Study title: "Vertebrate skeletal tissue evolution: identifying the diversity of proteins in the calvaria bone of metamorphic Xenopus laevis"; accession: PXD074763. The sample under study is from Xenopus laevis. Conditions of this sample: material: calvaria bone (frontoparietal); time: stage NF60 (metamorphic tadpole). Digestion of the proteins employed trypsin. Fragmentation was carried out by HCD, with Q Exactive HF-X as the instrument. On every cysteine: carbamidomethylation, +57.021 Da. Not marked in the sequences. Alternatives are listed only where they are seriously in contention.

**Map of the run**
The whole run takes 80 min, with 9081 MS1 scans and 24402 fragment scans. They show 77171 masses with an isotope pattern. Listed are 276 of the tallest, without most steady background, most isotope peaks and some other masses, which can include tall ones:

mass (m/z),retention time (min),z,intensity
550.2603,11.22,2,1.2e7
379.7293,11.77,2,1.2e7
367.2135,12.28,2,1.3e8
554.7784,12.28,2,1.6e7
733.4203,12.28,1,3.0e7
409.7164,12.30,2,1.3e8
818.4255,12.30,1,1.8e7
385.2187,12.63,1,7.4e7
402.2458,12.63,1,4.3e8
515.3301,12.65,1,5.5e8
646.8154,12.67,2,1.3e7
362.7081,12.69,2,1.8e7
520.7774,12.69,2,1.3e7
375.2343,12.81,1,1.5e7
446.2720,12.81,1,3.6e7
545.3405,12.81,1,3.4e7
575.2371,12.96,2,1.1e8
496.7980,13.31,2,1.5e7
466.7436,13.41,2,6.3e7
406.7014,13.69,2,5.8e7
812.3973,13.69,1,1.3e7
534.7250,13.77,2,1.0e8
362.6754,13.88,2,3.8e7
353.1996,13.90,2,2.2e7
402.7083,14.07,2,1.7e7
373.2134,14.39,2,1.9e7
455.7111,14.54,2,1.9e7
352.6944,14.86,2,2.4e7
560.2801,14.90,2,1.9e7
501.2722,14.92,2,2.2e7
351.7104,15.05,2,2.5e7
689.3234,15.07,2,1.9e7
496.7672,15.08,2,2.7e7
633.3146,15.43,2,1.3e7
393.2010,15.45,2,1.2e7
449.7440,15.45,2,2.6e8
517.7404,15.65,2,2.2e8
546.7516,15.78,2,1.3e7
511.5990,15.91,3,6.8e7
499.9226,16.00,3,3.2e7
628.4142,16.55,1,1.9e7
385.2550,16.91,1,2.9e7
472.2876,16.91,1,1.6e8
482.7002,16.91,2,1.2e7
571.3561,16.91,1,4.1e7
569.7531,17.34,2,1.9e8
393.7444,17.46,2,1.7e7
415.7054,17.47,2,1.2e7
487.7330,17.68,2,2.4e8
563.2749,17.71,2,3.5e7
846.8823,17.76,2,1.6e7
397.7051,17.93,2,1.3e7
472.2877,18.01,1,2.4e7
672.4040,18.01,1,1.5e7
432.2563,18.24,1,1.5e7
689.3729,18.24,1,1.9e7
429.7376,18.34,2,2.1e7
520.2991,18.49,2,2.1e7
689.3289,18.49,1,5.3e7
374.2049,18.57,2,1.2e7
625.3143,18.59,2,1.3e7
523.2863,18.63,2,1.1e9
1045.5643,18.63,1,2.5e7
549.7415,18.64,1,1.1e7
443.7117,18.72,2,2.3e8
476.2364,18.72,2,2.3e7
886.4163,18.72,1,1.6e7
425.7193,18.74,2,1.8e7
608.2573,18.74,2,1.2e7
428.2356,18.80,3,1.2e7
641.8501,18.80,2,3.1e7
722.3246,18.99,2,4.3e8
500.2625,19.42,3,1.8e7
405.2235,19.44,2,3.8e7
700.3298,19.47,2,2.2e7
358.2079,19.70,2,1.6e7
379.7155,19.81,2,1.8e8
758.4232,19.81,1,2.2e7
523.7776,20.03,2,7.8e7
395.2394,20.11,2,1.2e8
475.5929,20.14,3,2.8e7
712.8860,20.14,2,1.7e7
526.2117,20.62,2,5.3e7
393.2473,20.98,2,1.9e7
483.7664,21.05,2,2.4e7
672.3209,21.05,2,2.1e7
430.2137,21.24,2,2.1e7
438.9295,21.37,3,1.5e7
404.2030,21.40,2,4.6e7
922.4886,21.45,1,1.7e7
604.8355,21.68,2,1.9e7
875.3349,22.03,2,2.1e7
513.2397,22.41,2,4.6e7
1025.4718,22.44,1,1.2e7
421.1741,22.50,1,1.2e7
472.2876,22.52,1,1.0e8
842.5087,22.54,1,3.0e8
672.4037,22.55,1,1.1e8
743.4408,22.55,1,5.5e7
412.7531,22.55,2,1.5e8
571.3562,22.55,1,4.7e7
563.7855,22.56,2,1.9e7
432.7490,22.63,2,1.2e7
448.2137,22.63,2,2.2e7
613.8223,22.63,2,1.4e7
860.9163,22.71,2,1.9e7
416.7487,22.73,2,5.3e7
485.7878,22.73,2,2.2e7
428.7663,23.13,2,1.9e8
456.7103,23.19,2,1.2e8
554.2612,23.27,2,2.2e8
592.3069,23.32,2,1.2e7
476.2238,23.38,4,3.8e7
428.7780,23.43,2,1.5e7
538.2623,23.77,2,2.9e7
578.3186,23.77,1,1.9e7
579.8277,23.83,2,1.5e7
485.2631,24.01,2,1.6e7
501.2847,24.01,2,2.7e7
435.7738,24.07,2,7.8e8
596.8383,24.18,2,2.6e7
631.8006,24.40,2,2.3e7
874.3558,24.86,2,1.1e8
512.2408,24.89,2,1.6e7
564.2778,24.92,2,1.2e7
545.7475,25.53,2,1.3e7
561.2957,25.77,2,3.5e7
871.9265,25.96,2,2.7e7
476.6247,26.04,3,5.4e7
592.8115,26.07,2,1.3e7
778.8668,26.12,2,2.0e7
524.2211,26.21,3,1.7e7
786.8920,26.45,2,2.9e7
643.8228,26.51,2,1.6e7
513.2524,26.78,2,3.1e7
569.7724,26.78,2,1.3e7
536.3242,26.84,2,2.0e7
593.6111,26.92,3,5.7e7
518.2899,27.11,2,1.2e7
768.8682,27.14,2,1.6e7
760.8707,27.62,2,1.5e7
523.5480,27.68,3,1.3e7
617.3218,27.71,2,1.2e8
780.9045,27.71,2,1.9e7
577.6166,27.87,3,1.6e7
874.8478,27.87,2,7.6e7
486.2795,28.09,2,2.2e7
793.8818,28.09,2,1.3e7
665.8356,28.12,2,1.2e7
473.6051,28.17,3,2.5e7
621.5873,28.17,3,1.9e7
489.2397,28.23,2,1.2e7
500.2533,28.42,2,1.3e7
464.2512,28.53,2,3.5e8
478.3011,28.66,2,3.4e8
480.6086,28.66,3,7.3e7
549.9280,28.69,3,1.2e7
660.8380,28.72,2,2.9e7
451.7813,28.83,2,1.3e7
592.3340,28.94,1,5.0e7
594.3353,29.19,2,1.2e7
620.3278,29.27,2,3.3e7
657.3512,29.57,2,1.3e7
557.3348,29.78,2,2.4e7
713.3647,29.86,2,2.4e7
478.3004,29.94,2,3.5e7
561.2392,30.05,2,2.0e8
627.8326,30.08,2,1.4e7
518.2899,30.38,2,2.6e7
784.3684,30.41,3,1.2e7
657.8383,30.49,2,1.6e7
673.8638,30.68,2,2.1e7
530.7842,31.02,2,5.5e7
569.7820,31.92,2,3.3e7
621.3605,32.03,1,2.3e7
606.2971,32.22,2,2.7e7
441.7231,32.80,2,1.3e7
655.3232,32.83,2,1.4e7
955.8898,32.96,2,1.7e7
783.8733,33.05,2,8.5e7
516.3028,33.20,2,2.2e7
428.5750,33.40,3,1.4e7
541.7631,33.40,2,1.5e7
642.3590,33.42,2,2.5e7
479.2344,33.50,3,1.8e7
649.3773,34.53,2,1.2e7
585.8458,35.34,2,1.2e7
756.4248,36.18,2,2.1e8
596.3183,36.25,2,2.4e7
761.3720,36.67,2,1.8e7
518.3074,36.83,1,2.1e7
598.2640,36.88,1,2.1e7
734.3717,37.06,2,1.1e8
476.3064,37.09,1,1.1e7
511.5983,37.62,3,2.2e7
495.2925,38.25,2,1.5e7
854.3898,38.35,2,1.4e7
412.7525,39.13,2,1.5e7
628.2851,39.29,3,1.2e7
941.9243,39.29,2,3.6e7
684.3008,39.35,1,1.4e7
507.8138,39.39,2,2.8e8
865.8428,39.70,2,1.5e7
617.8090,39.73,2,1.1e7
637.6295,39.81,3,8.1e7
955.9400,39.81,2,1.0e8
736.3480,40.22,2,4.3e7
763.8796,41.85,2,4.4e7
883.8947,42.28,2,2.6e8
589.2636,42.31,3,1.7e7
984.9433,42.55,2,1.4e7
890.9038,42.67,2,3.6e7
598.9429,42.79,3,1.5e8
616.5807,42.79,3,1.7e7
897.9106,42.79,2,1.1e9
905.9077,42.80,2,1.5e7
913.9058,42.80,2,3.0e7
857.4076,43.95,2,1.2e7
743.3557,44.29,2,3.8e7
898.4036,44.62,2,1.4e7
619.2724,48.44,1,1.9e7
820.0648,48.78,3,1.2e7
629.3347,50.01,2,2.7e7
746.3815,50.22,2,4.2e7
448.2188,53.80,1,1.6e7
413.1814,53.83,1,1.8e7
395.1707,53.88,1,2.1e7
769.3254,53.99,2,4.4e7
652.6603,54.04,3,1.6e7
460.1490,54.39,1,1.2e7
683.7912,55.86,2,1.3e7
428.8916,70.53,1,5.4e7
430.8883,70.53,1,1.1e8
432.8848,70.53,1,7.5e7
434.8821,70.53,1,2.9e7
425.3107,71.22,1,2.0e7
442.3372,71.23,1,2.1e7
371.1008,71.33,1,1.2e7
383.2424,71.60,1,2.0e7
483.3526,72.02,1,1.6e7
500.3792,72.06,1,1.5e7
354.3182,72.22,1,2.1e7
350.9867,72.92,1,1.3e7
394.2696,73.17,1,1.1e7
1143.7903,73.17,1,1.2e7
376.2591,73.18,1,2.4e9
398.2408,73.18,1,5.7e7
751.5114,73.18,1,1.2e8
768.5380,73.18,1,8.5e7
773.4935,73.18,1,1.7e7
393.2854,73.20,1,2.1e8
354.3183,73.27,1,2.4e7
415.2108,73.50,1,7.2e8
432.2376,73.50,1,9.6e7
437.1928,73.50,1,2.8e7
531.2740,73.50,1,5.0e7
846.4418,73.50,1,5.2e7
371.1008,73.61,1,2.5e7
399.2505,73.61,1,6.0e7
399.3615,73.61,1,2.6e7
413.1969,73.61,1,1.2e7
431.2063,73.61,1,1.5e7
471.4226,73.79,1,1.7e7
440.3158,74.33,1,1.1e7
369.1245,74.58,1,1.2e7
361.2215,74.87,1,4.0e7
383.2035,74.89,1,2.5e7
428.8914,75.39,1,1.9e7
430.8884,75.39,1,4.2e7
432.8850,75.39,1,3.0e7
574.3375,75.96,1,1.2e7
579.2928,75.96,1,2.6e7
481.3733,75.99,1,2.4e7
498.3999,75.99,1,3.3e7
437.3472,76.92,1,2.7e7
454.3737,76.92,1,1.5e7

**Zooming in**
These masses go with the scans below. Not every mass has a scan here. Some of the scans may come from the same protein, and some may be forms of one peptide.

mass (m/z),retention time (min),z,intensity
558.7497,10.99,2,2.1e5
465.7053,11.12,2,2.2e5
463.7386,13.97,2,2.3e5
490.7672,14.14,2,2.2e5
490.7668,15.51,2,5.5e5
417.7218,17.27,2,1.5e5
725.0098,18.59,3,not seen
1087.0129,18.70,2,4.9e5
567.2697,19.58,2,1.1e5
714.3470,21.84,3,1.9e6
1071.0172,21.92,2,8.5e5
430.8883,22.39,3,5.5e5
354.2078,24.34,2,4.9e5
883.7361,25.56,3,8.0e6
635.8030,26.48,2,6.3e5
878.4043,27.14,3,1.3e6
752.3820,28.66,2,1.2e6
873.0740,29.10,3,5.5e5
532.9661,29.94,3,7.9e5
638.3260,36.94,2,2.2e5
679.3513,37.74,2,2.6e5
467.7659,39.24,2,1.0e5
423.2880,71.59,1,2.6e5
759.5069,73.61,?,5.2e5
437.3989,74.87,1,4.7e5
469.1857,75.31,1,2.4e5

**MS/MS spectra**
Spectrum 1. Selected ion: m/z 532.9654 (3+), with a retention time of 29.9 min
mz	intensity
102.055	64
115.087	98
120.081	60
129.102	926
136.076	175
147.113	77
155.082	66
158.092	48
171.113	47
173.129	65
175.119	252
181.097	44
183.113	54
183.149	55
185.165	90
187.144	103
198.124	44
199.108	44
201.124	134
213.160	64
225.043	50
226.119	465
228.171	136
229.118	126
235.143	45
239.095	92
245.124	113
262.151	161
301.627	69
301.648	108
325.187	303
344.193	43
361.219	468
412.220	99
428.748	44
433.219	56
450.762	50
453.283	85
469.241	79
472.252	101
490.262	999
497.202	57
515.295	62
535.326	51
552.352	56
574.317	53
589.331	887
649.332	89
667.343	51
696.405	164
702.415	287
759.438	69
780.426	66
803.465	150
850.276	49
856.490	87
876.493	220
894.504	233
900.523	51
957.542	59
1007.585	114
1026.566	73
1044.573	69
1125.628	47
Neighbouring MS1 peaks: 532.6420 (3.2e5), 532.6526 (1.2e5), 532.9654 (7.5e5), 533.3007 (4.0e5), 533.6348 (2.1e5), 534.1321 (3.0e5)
Possible identities:
1. KESHRSIGIVQSQK | 90%
Ion assignments: 102.055 -> Imm-E, 129.102 -> y1-18, 147.113 -> y1, 344.193 -> y3-18, 472.252 -> y4-18, 490.262 -> y4, 589.331 -> y5, 702.415 -> y6, 759.438 -> y7

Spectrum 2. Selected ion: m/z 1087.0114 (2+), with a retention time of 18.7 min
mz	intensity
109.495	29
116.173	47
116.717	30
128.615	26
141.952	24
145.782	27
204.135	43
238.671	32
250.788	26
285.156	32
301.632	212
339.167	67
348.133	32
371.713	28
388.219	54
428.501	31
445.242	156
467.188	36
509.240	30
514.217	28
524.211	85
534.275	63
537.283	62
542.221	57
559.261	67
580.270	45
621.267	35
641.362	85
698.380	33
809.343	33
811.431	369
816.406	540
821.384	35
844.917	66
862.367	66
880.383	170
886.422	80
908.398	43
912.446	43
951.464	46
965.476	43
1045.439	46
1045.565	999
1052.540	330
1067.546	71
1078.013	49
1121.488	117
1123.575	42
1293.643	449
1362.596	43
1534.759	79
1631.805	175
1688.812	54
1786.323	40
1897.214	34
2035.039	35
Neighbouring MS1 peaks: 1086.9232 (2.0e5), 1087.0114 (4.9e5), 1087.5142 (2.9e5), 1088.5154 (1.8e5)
Possible identities:
1. GEGGP[+15.9949]AGPP[+15.9949]GAP[+15.9949]GAP[+15.9949]GAP[+15.9949]GPVGPSGK | 70%
Ion assignments: 204.135 -> y2, 339.167 -> int. P[+15.9949]AGP, 388.219 -> y4, 445.242 -> y5, 467.188 -> b6-18, 524.211 -> b7-18, 542.221 -> b7, 621.267 -> b8-18, 641.362 -> y7, 698.380 -> y8, 809.343 -> b10, 811.431 -> y9, 816.406 -> y19^2+, 844.917 -> y20^2+, 862.367 -> b11-18, 880.383 -> b11, 965.476 -> y23^2+, 1052.540 -> y12, 1078.013 -> parent-18^2+, 1121.488 -> b14, 1123.575 -> y13, 1293.643 -> y15, 1362.596 -> b17, 1534.759 -> y18, 1631.805 -> y19, 1688.812 -> y20

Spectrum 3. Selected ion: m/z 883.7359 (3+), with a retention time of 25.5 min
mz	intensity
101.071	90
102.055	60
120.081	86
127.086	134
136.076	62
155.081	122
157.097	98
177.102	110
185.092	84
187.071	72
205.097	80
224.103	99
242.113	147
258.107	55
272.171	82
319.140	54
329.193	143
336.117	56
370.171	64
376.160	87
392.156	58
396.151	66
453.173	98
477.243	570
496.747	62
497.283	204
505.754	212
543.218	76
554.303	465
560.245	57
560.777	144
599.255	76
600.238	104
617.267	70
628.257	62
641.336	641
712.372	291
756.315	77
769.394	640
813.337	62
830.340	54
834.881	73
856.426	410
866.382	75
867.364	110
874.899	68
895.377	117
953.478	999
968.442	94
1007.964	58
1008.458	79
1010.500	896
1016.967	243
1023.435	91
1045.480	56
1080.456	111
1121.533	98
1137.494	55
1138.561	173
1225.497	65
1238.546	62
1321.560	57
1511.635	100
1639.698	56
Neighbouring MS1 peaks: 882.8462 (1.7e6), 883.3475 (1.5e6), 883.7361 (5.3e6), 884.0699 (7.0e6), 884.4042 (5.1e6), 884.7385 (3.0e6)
Possible identities:
1. GFNGPSGPP[+15.9949]GPP[+15.9949]GSSGEQGPSGASGPAGPR | 70%
Ion assignments: 101.071 -> Imm-Q, 102.055 -> Imm-E, 120.081 -> Imm-F, 127.086 -> int. GP-28, 155.081 -> int. GP, 157.097 -> int. PS-28, 177.102 -> a2, 185.092 -> int. PS, 187.071 -> int. GE, 205.097 -> b2, 224.103 -> int. GPS-18, 242.113 -> int. GPS, 258.107 -> int. EQ, 272.171 -> y2, 319.140 -> b3, 329.193 -> y3, 370.171 -> int. QGPS, 376.160 -> b4, 477.243 -> y11^2+, 496.747 -> y12-18^2+, 497.283 -> y5, 505.754 -> y12^2+, 543.218 -> b6-17, 554.303 -> y6, 560.245 -> b6, 560.777 -> y13-18^2+, 599.255 -> b7-18, 600.238 -> b7-17, 617.267 -> b7, 641.336 -> y7, 712.372 -> y8, 769.394 -> y9, 834.881 -> y19^2+, 856.426 -> y10, 866.382 -> b10-18, 867.364 -> b10-17, 874.899 -> y20-17^2+, 953.478 -> y11, 968.442 -> y22^2+, 1007.964 -> y23-18^2+, 1008.458 -> y23-17^2+, 1010.500 -> y12, 1016.967 -> y23^2+, 1045.480 -> y24^2+, 1121.533 -> y13-17, 1138.561 -> y13, 1238.546 -> b14, 1511.635 -> b17, 1639.698 -> b18

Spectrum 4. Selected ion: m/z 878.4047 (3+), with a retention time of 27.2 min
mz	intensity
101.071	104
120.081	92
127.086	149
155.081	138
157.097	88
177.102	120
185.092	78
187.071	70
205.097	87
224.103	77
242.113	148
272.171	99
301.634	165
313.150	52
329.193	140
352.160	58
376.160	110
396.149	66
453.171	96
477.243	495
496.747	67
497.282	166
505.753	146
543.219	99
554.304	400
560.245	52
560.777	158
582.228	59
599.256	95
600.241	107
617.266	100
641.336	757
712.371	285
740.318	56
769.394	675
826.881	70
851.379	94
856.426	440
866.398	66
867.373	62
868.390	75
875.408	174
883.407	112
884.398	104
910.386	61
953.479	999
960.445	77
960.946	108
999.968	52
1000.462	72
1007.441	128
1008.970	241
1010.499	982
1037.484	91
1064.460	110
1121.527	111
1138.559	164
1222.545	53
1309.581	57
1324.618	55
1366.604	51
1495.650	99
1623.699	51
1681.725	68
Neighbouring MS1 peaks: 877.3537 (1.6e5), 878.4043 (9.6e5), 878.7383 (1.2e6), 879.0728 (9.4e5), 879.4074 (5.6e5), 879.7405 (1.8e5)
Possible identities:
1. GFNGPSGPP[+15.9949]GPPGSSGEQGPSGASGPAGPR | 60%
2. GFNGPSGPPGPP[+15.9949]GSSGEQGPSGASGPAGPR | 5%
Ion assignments (top candidate): 101.071 -> Imm-Q, 120.081 -> Imm-F, 127.086 -> int. GP-28, 155.081 -> int. GP, 157.097 -> int. PS-28, 177.102 -> a2, 185.092 -> int. PS, 187.071 -> int. GE, 205.097 -> b2, 224.103 -> int. GPS-18, 242.113 -> int. GPS, 272.171 -> y2, 313.150 -> int. PSGA, 329.193 -> y3, 376.160 -> b4, 477.243 -> y11^2+, 496.747 -> y12-18^2+, 497.282 -> y5, 505.753 -> y12^2+, 543.219 -> b6-17, 554.304 -> y6, 560.245 -> b6, 560.777 -> y13-18^2+, 599.256 -> b7-18, 600.241 -> b7-17, 617.266 -> b7, 641.336 -> y7, 712.371 -> y8, 769.394 -> y9, 826.881 -> y19^2+, 856.426 -> y10, 866.398 -> y20-18^2+, 875.408 -> y20^2+, 953.479 -> y11, 960.445 -> y22^2+, 960.946 -> y22^2+ iso1, 999.968 -> y23-18^2+, 1000.462 -> y23-17^2+, 1008.970 -> y23^2+, 1010.499 -> y12, 1037.484 -> y24^2+, 1121.527 -> y13-17, 1138.559 -> y13, 1222.545 -> b14, 1309.581 -> b15, 1324.618 -> y15, 1366.604 -> b16, 1495.650 -> b17, 1623.699 -> b18

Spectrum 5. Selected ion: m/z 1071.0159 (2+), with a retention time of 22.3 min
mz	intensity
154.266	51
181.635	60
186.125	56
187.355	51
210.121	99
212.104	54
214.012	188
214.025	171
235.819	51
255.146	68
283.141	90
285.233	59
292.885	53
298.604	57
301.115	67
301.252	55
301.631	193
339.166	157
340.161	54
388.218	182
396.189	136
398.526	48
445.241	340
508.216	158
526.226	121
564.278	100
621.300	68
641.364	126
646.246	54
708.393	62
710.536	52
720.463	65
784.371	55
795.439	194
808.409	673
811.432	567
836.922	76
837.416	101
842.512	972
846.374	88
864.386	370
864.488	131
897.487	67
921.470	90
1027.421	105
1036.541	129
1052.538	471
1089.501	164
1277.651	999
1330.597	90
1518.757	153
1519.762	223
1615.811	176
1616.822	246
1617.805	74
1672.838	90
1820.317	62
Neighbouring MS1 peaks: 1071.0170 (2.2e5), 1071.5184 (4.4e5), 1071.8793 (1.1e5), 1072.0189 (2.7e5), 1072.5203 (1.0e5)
Possible identities:
1. GEGGPAGPP[+15.9949]GAPGAP[+15.9949]GAP[+15.9949]GPVGPSGK | 40%
Ion assignments: 186.125 -> y2-18, 212.104 -> int. GGP, 283.141 -> int. GGPA, 301.115 -> b4, 339.166 -> int. AGPP[+15.9949], 388.218 -> y4, 396.189 -> int. P[+15.9949]GAPG, 445.241 -> y5, 508.216 -> b7-18, 526.226 -> b7, 641.364 -> y7, 808.409 -> y19^2+, 811.432 -> y9, 836.922 -> y20^2+, 837.416 -> y20^2+ iso1, 846.374 -> b11-18, 864.386 -> b11, 1052.538 -> y12, 1089.501 -> b14, 1277.651 -> y15, 1330.597 -> b17, 1518.757 -> y18, 1519.762 -> y18 iso1, 1615.811 -> y19, 1616.822 -> y19 iso1, 1672.838 -> y20

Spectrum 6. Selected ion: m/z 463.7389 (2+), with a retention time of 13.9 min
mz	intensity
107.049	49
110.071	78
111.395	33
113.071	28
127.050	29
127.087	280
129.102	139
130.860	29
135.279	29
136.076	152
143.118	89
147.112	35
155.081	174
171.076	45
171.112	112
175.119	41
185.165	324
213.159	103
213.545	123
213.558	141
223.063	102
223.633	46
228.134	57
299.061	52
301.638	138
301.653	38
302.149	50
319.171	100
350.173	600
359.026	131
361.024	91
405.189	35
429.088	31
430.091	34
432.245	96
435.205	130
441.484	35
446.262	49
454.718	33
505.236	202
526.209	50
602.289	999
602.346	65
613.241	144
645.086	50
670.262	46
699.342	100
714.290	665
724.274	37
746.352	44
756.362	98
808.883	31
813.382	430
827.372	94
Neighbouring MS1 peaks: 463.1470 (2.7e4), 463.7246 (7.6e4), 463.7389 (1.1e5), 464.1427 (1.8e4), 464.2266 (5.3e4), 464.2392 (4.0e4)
Possible identities:
1. LGGPPGESGR | 99%
Ion assignments: 127.087 -> int. GP-28, 143.118 -> a2, 155.081 -> int. GP, 171.112 -> b2, 175.119 -> y1, 228.134 -> b3, 319.171 -> y3, 350.173 -> y7^2+, 505.236 -> y5, 602.289 -> y6, 699.342 -> y7, 756.362 -> y8, 813.382 -> y9

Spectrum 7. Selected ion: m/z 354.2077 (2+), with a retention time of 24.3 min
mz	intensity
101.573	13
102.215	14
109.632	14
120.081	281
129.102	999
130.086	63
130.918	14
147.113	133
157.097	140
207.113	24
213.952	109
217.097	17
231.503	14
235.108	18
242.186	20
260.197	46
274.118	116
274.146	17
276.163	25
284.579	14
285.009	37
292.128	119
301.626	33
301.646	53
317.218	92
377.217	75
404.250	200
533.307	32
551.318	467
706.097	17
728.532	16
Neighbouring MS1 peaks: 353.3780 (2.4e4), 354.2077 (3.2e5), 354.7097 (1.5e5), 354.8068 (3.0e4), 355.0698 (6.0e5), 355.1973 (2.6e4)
Possible identities:
1. GVFSGLK | 90%
Ion assignments: 120.081 -> Imm-F, 129.102 -> a2, 130.086 -> y1-17, 147.113 -> y1, 157.097 -> b2, 207.113 -> int. FS-28, 217.097 -> int. FS-18, 235.108 -> int. FS, 242.186 -> y2-18, 260.197 -> y2, 274.118 -> int. FSG-18, 276.163 -> y5^2+, 292.128 -> int. FSG, 317.218 -> y3, 404.250 -> y4, 533.307 -> y5-18, 551.318 -> y5

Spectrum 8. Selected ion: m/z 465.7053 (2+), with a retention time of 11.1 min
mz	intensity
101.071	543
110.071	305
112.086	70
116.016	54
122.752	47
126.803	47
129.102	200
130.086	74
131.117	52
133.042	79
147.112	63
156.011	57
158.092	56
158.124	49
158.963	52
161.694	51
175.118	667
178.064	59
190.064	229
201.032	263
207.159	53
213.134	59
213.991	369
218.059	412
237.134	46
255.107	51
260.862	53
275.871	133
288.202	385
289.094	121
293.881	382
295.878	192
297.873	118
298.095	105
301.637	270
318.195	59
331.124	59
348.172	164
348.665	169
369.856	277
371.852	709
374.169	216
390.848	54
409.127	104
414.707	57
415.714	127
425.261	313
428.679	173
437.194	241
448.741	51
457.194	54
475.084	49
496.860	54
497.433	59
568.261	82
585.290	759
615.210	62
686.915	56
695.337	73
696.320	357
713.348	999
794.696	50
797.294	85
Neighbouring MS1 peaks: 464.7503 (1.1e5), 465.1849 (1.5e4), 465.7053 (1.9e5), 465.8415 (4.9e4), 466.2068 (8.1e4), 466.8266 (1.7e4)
Possible identities:
1. GCQCHLR | 99%
Ion assignments: 101.071 -> Imm-Q, 110.071 -> Imm-H, 112.086 -> Imm-R-17, 133.042 -> Imm-C(cam), 158.092 -> y1-17, 175.118 -> y1, 190.064 -> a2, 218.059 -> b2, 288.202 -> y2, 289.094 -> int. CQ, 298.095 -> int. CH, 348.665 -> y5-17^2+, 425.261 -> y3, 428.679 -> y6-17^2+, 437.194 -> y6^2+, 457.194 -> parent-17^2+, 568.261 -> y4-17, 585.290 -> y4, 696.320 -> y5-17, 713.348 -> y5

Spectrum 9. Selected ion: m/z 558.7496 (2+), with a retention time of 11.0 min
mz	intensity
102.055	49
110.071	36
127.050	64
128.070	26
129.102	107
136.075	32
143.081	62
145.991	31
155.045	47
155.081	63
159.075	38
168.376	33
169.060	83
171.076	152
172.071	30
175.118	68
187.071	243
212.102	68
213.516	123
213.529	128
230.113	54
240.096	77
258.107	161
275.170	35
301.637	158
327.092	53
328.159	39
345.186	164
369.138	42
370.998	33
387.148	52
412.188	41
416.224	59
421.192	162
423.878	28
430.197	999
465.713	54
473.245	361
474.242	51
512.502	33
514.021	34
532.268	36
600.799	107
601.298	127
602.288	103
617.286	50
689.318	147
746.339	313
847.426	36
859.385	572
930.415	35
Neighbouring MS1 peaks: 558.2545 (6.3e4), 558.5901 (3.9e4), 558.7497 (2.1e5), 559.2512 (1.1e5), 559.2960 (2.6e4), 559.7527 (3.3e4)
Possible identities:
1. EGAP[+15.9949]GSEGAP[+15.9949]GR | 75%
Ion assignments: 102.055 -> a1, 143.081 -> int. P[+15.9949]G-28, 159.075 -> a2, 169.060 -> b2-18, 171.076 -> int. P[+15.9949]G, 175.118 -> y1, 187.071 -> b2, 230.113 -> a3, 240.096 -> b3-18, 258.107 -> b3, 328.159 -> y3-17, 345.186 -> y3, 387.148 -> int. P[+15.9949]GSE, 416.224 -> y4, 421.192 -> y9-18^2+, 430.197 -> y9^2+, 465.713 -> y10^2+, 473.245 -> y5, 602.288 -> y6, 689.318 -> y7, 746.339 -> y8, 859.385 -> y9, 930.415 -> y10

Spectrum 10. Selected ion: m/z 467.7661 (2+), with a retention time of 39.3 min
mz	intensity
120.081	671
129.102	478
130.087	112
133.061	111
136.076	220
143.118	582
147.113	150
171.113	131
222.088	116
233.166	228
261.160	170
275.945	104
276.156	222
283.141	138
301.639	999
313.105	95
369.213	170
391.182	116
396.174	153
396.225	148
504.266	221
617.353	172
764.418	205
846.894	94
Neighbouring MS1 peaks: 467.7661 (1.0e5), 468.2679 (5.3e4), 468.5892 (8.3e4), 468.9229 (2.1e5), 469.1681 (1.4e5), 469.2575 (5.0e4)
Possible identities:
1. GLFIIDEK | 98%
Ion assignments: 120.081 -> Imm-F, 129.102 -> y1-18, 130.087 -> y1-17, 143.118 -> a2, 147.113 -> y1, 171.113 -> b2, 233.166 -> int. LF-28, 261.160 -> int. LF, 276.156 -> y2, 391.182 -> y3, 504.266 -> y4, 617.353 -> y5, 764.418 -> y6

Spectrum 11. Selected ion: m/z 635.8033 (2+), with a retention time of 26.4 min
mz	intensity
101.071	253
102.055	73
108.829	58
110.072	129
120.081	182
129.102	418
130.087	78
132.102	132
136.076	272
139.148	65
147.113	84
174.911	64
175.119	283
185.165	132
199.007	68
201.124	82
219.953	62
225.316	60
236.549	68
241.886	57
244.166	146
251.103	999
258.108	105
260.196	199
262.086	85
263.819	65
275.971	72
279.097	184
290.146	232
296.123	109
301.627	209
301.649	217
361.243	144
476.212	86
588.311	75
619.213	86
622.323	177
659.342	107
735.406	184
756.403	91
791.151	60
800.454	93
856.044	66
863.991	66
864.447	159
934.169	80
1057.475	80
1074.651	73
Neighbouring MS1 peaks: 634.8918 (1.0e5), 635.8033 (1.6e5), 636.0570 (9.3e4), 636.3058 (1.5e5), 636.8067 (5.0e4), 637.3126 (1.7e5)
Possible identities:
1. DYQELM[+15.9949]NTKL | 99%
Ion assignments: 101.071 -> Imm-Q, 102.055 -> Imm-E, 132.102 -> y1, 136.076 -> Imm-Y, 251.103 -> a2, 260.196 -> y2, 279.097 -> b2, 361.243 -> y3, 622.323 -> y5, 735.406 -> y6, 800.454 -> y7-64, 864.447 -> y7

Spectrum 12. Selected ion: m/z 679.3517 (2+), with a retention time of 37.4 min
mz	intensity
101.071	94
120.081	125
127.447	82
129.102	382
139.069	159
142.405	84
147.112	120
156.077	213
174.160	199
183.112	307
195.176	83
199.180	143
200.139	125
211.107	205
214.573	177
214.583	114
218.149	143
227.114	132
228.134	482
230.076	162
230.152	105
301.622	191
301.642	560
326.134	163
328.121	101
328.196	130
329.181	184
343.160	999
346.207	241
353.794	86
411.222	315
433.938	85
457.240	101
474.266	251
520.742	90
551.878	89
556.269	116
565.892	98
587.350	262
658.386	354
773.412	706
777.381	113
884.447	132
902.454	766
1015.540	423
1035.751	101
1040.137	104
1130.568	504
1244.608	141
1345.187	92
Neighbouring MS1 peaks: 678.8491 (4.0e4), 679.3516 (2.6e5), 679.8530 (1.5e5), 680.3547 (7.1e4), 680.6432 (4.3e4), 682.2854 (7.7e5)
Possible identities:
1. LNDLEDALQQAK | 99%
Ion assignments: 101.071 -> Imm-Q, 129.102 -> y1-18, 147.112 -> y1, 200.139 -> a2, 211.107 -> b2-17, 218.149 -> y2, 228.134 -> b2, 230.076 -> int. ND, 326.134 -> b3-17, 328.196 -> y3-18, 329.181 -> y3-17, 343.160 -> b3, 346.207 -> y3, 457.240 -> y4-17, 474.266 -> y4, 587.350 -> y5, 658.386 -> y6, 773.412 -> y7, 902.454 -> y8, 1015.540 -> y9, 1130.568 -> y10, 1244.608 -> y11

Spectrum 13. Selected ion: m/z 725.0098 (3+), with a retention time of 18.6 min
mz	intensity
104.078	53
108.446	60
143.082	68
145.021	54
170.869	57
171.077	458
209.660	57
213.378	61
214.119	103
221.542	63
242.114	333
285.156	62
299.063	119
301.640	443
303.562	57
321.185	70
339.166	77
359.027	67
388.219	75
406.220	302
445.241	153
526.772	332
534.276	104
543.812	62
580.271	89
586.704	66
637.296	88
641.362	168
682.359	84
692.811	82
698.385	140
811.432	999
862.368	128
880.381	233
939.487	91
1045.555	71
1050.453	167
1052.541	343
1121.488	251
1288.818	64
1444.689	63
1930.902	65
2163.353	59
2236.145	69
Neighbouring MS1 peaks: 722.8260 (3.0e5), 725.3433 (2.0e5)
Possible identities:
1. GEGGP[+15.9949]AGPP[+15.9949]GAP[+15.9949]GAP[+15.9949]GAP[+15.9949]GPVGPSGK | 20%
2. GEGGPAGP[+15.9949]P[+15.9949]GAP[+15.9949]GAP[+15.9949]GAP[+15.9949]GPVGPSGK | 20%
Ion assignments (top candidate): 143.082 -> int. GP[+15.9949]-28, 171.077 -> int. GP[+15.9949], 214.119 -> y5-18^2+, 242.114 -> int. GP[+15.9949]A, 321.185 -> y7^2+, 339.166 -> int. P[+15.9949]AGP, 388.219 -> y4, 406.220 -> y9^2+, 445.241 -> y5, 526.772 -> y12^2+, 641.362 -> y7, 698.385 -> y8, 811.432 -> y9, 862.368 -> b11-18, 880.381 -> b11, 939.487 -> y11, 1050.453 -> b13, 1052.541 -> y12, 1121.488 -> b14

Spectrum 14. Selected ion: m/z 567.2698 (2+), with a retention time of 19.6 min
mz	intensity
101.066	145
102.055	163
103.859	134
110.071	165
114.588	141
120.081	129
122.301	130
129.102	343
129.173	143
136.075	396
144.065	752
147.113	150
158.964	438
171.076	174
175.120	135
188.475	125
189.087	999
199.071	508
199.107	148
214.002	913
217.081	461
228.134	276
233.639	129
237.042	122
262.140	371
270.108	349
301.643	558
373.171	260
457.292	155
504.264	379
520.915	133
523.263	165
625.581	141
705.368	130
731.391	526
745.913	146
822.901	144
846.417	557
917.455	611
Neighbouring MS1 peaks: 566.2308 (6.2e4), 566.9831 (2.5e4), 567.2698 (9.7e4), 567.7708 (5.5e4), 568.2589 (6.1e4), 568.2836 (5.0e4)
Possible identities:
1. DTADVQLEDK | 95%
Ion assignments: 102.055 -> Imm-E, 129.102 -> y1-18, 147.113 -> y1, 189.087 -> a2, 199.071 -> b2-18, 217.081 -> b2, 228.134 -> int. VQ, 262.140 -> y2, 270.108 -> b3-18, 373.171 -> y3-18, 504.264 -> y4, 731.391 -> y6, 846.417 -> y7, 917.455 -> y8

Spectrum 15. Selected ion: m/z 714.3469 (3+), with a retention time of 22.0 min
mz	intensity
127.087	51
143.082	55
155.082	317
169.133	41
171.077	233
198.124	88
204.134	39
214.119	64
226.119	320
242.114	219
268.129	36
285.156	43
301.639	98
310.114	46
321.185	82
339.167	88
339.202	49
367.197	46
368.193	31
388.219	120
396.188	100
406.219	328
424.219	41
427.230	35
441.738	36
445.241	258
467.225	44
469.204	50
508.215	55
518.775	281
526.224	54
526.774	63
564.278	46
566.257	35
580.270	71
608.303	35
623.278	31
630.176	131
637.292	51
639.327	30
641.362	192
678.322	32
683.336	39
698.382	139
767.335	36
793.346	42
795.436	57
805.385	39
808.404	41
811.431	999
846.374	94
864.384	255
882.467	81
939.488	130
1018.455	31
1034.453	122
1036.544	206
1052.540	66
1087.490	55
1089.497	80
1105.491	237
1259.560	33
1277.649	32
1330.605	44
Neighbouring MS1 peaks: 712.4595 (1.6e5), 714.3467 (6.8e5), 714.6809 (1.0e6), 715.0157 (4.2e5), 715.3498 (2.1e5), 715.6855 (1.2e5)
Possible identities:
1. GEGGPAGPP[+15.9949]GAP[+15.9949]GAPGAP[+15.9949]GPVGPSGK | 65%
2. GEGGPAGPP[+15.9949]GAPGAP[+15.9949]GAP[+15.9949]GPVGPSGK | 5%
Ion assignments (top candidate): 127.087 -> int. GP-28, 143.082 -> int. P[+15.9949]G-28, 155.082 -> int. GP, 171.077 -> int. P[+15.9949]G, 204.134 -> y2, 214.119 -> y5-18^2+, 226.119 -> int. GPA, 242.114 -> int. P[+15.9949]GA, 268.129 -> int. GPP[+15.9949], 321.185 -> y7^2+, 339.167 -> int. AGPP[+15.9949], 367.197 -> int. P[+15.9949]GPV, 388.219 -> y4, 396.188 -> int. P[+15.9949]GAPG, 406.219 -> y9^2+, 424.219 -> int. P[+15.9949]GPVG, 427.230 -> y5-18, 441.738 -> y10^2+, 445.241 -> y5, 467.225 -> int. P[+15.9949]GAPGA, 469.204 -> b6, 508.215 -> b7-18, 518.775 -> y12^2+, 526.224 -> b7, 623.278 -> b8, 639.327 -> y15^2+, 641.362 -> y7, 698.382 -> y8, 793.346 -> b10, 808.404 -> y19^2+, 811.431 -> y9, 846.374 -> b11-18, 864.384 -> b11, 882.467 -> y10, 939.488 -> y11, 1034.453 -> b13, 1036.544 -> y12, 1087.490 -> b14-18, 1105.491 -> b14, 1259.560 -> b16, 1277.649 -> y15, 1330.605 -> b17

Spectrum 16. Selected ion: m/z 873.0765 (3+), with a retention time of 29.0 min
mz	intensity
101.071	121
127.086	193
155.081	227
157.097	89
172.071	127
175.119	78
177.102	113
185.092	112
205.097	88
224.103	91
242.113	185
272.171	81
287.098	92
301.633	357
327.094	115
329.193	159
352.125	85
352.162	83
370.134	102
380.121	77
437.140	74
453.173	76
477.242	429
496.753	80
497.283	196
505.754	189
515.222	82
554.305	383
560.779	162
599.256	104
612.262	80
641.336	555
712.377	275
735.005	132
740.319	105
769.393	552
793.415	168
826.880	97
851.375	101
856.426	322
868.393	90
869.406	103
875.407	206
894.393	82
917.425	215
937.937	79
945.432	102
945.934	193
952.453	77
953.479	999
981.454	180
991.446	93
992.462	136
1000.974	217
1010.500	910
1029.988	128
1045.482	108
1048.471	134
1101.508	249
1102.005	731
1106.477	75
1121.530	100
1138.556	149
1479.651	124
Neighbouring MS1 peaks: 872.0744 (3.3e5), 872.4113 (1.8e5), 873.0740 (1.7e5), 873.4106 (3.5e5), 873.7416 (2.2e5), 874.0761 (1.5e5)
Possible identities:
1. GFNGPSGPPGPPGSSGEQGPSGASGPAGPR | 99%
Ion assignments: 101.071 -> Imm-Q, 127.086 -> int. GP-28, 155.081 -> int. GP, 157.097 -> int. PS-28, 172.071 -> int. NG, 175.119 -> y1, 177.102 -> a2, 185.092 -> int. PS, 205.097 -> b2, 224.103 -> int. GPS-18, 242.113 -> int. GPS, 272.171 -> y2, 329.193 -> y3, 477.242 -> y11^2+, 496.753 -> y12-18^2+, 497.283 -> y5, 505.754 -> y12^2+, 554.305 -> y6, 560.779 -> y13-18^2+, 599.256 -> b7-18, 641.336 -> y7, 712.377 -> y8, 769.393 -> y9, 826.880 -> y19^2+, 851.375 -> b10-17, 856.426 -> y10, 868.393 -> b10, 875.407 -> y20^2+, 952.453 -> y22^2+, 953.479 -> y11, 992.462 -> y23-17^2+, 1000.974 -> y23^2+, 1010.500 -> y12, 1045.482 -> b12-17, 1101.508 -> b13-18, 1121.530 -> y26^2+, 1138.556 -> y13, 1479.651 -> b17

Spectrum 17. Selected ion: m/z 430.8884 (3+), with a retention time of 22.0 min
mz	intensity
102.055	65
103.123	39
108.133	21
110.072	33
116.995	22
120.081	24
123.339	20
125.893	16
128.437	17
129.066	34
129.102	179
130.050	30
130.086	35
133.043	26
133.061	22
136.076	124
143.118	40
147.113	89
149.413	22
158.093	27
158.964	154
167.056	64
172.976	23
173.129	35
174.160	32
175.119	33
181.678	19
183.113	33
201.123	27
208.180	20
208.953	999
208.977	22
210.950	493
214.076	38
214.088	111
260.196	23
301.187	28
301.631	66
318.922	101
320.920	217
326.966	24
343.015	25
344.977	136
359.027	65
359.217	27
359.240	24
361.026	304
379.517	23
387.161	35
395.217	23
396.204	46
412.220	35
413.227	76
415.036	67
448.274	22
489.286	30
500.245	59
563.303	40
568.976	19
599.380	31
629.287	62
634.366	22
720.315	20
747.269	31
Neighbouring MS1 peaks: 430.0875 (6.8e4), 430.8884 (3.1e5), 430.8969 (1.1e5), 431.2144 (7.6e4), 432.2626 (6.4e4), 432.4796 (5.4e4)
Possible identities:
1. DRDLEVDSTLK | 90%
Ion assignments: 102.055 -> Imm-E, 129.102 -> y1-18, 130.086 -> y1-17, 147.113 -> y1, 260.196 -> y2, 387.161 -> b3, 448.274 -> y4, 500.245 -> b4, 563.303 -> y5, 629.287 -> b5

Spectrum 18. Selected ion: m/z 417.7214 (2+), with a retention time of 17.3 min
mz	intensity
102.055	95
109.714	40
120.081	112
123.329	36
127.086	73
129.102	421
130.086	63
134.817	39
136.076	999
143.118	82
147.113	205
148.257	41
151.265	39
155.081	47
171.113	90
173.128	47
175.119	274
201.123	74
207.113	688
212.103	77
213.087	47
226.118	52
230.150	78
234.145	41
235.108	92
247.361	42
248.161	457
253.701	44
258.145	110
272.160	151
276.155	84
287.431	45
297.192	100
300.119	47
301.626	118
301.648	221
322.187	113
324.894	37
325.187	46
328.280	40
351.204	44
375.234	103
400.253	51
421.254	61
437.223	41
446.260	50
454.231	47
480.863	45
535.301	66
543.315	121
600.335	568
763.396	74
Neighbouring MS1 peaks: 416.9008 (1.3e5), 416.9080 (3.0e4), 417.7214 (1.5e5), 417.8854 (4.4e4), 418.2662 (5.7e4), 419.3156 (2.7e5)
Possible identities:
1. AYGPGLEK | 95%
Ion assignments: 102.055 -> Imm-E, 127.086 -> int. GP-28, 129.102 -> y1-18, 130.086 -> y1-17, 136.076 -> Imm-Y, 143.118 -> int. GL-28, 147.113 -> y1, 155.081 -> int. GP, 171.113 -> int. GL, 207.113 -> a2, 212.103 -> int. GPG, 235.108 -> b2, 258.145 -> y2-18, 272.160 -> y5^2+, 276.155 -> y2, 325.187 -> int. GPGL, 446.260 -> y4, 543.315 -> y5, 600.335 -> y6, 763.396 -> y7

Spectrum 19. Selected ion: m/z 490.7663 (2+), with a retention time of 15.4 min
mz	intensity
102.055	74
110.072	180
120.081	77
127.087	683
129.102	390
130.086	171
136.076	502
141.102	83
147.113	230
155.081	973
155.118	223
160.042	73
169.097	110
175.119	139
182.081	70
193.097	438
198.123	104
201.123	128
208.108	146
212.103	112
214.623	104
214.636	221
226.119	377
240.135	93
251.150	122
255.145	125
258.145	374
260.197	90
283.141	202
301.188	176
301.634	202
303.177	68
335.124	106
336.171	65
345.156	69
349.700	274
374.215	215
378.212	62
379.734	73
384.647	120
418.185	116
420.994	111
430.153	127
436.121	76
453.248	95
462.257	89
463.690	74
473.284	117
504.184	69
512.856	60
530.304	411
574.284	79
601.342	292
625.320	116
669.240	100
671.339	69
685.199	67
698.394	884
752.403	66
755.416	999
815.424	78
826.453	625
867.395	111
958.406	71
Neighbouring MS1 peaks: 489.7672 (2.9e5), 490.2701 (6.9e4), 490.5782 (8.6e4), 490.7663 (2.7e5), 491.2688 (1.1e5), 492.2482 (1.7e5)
Possible identities:
1. GPAGPAGVAGAR | 99%
Ion assignments: 127.087 -> a2, 141.102 -> int. PA-28, 155.081 -> b2, 169.097 -> int. PA, 175.119 -> y1, 198.123 -> a3, 208.108 -> b3-18, 226.119 -> b3, 255.145 -> a4, 283.141 -> b4, 303.177 -> y3, 349.700 -> y8^2+, 374.215 -> y4, 378.212 -> y9^2+, 453.248 -> int. PAGVAG, 462.257 -> y11^2+, 473.284 -> y5, 530.304 -> y6, 601.342 -> y7, 698.394 -> y8, 755.416 -> y9, 826.453 -> y10

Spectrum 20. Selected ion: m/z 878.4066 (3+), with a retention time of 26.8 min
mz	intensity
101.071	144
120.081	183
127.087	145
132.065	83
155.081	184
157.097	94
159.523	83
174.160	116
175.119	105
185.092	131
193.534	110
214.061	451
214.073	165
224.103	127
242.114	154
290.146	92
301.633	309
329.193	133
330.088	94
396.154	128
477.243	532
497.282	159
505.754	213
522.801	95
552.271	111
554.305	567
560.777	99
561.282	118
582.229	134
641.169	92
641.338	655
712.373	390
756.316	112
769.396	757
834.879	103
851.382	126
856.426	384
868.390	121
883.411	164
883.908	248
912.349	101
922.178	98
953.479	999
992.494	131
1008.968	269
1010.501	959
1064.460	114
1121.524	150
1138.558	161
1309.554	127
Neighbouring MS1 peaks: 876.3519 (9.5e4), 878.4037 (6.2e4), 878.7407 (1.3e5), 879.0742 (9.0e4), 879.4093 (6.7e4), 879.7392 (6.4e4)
Possible identities:
1. GFNGPSGPPGPP[+15.9949]GSSGEQGPSGASGPAGPR | 35%
Ion assignments: 101.071 -> Imm-Q, 120.081 -> Imm-F, 127.087 -> int. GP-28, 155.081 -> int. GP, 157.097 -> int. PS-28, 175.119 -> y1, 185.092 -> int. PS, 224.103 -> int. GPS-18, 242.114 -> int. GPS, 329.193 -> y3, 477.243 -> y11^2+, 497.282 -> y5, 505.754 -> y12^2+, 554.305 -> y6, 560.777 -> y13-18^2+, 561.282 -> y13-18^2+ iso1, 641.338 -> y7, 712.373 -> y8, 769.396 -> y9, 834.879 -> y19^2+, 856.426 -> y10, 868.390 -> b10, 883.411 -> y20^2+, 883.908 -> y20^2+ iso1, 953.479 -> y11, 992.494 -> y12-18, 1008.968 -> y23^2+, 1010.501 -> y12, 1121.524 -> y13-17, 1138.558 -> y13

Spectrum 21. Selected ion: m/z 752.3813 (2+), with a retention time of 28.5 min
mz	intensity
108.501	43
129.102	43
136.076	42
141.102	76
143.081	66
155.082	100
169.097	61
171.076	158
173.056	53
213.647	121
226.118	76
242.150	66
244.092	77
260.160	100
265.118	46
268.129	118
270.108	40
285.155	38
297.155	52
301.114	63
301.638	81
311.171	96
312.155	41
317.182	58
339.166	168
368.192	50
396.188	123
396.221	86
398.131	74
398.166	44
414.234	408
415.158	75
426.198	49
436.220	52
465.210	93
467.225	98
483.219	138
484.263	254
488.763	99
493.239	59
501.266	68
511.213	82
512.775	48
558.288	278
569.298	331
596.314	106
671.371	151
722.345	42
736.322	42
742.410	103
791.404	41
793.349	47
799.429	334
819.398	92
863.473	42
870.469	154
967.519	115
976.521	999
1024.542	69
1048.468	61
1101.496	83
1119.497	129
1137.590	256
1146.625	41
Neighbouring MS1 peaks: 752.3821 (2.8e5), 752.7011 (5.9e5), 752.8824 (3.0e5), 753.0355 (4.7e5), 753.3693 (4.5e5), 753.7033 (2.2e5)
Possible identities:
1. DGANGLP[+15.9949]GPIGPP[+15.9949]GPR | 35%
Ion assignments: 173.056 -> b2, 244.092 -> b3, 268.129 -> int. P[+15.9949]GP, 285.155 -> int. NGL, 398.131 -> b5-17, 415.158 -> b5, 488.763 -> y10^2+, 511.213 -> b6-17, 596.314 -> y6, 863.473 -> y9, 976.521 -> y10, 1146.625 -> y12

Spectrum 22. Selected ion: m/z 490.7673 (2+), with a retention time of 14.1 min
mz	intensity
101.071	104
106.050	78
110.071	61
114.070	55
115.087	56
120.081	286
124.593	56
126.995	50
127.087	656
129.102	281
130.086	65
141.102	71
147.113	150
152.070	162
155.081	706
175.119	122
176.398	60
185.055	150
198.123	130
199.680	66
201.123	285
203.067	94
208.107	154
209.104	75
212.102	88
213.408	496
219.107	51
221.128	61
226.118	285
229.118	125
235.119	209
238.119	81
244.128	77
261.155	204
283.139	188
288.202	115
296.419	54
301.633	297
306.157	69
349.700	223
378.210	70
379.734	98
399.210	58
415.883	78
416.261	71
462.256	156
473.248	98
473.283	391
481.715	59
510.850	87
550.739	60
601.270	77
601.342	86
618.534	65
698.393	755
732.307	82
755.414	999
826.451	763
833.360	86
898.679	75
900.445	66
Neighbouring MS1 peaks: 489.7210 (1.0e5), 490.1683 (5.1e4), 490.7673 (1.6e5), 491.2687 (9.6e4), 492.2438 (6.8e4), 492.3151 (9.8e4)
The same precursor as scan 19. Recurring here: scan 19's y5, y7, y8, y8^2+, y9, y9^2+, y10 and y11^2+.
Possible identities:
1. GPAGPAGVAGAR | 99%
Ion assignments: 127.087 -> a2, 155.081 -> b2, 175.119 -> y1, 198.123 -> a3, 208.107 -> b3-18, 226.118 -> b3, 283.139 -> b4, 349.700 -> y8^2+, 378.210 -> y9^2+, 462.256 -> y11^2+, 473.283 -> y5, 601.342 -> y7, 698.393 -> y8, 755.414 -> y9, 826.451 -> y10

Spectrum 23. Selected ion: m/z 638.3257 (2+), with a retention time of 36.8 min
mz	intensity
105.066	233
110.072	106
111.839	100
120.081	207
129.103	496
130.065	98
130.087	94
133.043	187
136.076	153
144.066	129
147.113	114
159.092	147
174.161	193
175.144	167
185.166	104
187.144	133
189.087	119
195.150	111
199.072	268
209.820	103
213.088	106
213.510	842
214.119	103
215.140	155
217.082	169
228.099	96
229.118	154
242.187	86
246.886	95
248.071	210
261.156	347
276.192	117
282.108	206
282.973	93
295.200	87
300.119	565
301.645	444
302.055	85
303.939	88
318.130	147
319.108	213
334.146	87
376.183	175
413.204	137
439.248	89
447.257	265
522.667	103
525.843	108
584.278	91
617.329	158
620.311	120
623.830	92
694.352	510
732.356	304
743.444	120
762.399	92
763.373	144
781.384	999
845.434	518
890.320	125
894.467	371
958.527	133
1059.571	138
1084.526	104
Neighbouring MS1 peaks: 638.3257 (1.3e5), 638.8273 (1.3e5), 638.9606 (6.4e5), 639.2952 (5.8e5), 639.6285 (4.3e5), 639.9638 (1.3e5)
Possible identities:
1. DTTLLDLQN[+0.9840]NK | 95%
Ion assignments: 129.103 -> y1-18, 130.087 -> y1-17, 147.113 -> y1, 189.087 -> a2, 199.072 -> b2-18, 217.082 -> b2, 261.156 -> y2, 300.119 -> b3-18, 318.130 -> b3, 376.183 -> y3, 413.204 -> b4-18, 617.329 -> y5, 732.356 -> y6, 845.434 -> y7, 958.527 -> y8, 1059.571 -> y9

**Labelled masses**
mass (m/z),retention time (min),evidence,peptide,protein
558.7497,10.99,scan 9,EGAP[+15.9949]GSEGAP[+15.9949]GR (uncertain),"col1a1.L, if the peptide is right"
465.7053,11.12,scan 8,GCQCHLR,bgn
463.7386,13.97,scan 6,LGGPPGESGR,col1a1.L
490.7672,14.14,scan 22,GPAGPAGVAGAR,col1a1.L
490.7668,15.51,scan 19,GPAGPAGVAGAR,col1a1.L
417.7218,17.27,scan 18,AYGPGLEK,Filamin-A isoform X1 (A0A8J1LHR3)
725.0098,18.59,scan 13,GEGGP[+15.9949]AGPP[+15.9949]GAP[+15.9949]GAP[+15.9949]GAP[+15.9949]GPVGPSGK (only a guess),"col1a1.L, if the peptide is right"
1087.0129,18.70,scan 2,GEGGP[+15.9949]AGPP[+15.9949]GAP[+15.9949]GAP[+15.9949]GAP[+15.9949]GPVGPSGK (uncertain),"col1a1.L, if the peptide is right"
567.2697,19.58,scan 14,DTADVQLEDK,Filamin-A isoform X1 (A0A8J1LHR3)
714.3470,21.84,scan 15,GEGGPAGPP[+15.9949]GAP[+15.9949]GAPGAP[+15.9949]GPVGPSGK (uncertain),"col1a1.L, if the peptide is right"
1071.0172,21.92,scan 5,GEGGPAGPP[+15.9949]GAPGAP[+15.9949]GAP[+15.9949]GPVGPSGK (only a guess),"col1a1.L, if the peptide is right"
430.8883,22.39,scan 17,DRDLEVDSTLK,col1a1.L
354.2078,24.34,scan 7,GVFSGLK,bgn
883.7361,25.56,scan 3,GFNGPSGPP[+15.9949]GPP[+15.9949]GSSGEQGPSGASGPAGPR (uncertain),"col1a1.L, if the peptide is right"
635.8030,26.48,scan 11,DYQELM[+15.9949]NTKL,"KRT1 of Homo sapiens (or a close relative), a contaminant"
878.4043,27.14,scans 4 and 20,GFNGPSGPP[+15.9949]GPPGSSGEQGPSGASGPAGPR (uncertain),"col1a1.L, if the peptide is right"
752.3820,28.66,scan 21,DGANGLP[+15.9949]GPIGPP[+15.9949]GPR (only a guess),"col1a1.L, if the peptide is right"
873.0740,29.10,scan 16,GFNGPSGPPGPPGSSGEQGPSGASGPAGPR,col1a1.L
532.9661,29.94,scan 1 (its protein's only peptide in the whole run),KESHRSIGIVQSQK,exph5.S (rests on one peptide)
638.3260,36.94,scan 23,DTTLLDLQN[+0.9840]NK,bgn
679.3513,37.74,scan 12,LNDLEDALQQAK,"KRT1 of Homo sapiens (or a close relative), a contaminant"
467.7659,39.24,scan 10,GLFIIDEK,prdx1.L
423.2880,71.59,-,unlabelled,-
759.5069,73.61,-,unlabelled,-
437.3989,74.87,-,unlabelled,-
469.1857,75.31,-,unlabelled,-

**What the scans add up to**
- Scans 6, 16, 17, 19 and 22: 4 peptides of Collagen alpha-1(II) chain (col1a1.L, A0A1L8ESC0). These scans cover residues 991-1000, 1059-1070, 1098-1127 and 1211-1221 of its 1449 residues. Scans 2, 3, 4, 5, 9, 13, 15, 20 and 21 may belong here too.
- Scans 7, 8 and 23: 3 peptides of Biglycan (bgn, Q9IB75). These scans cover residues 66-72, 91-101 and 177-183 of its 368 residues.
- Scans 11 and 12: 2 peptides of Keratin, type II cytoskeletal 1 (KRT1, P04264, Homo sapiens), a common contaminant. These scans cover residues 444-455 and 464-473 of its 644 residues.
- Scans 14 and 18: 2 peptides of Filamin-A isoform X1 (LOC108704467, A0A8J1LHR3). These scans cover residues 426-435 and 676-683 of its 2644 residues.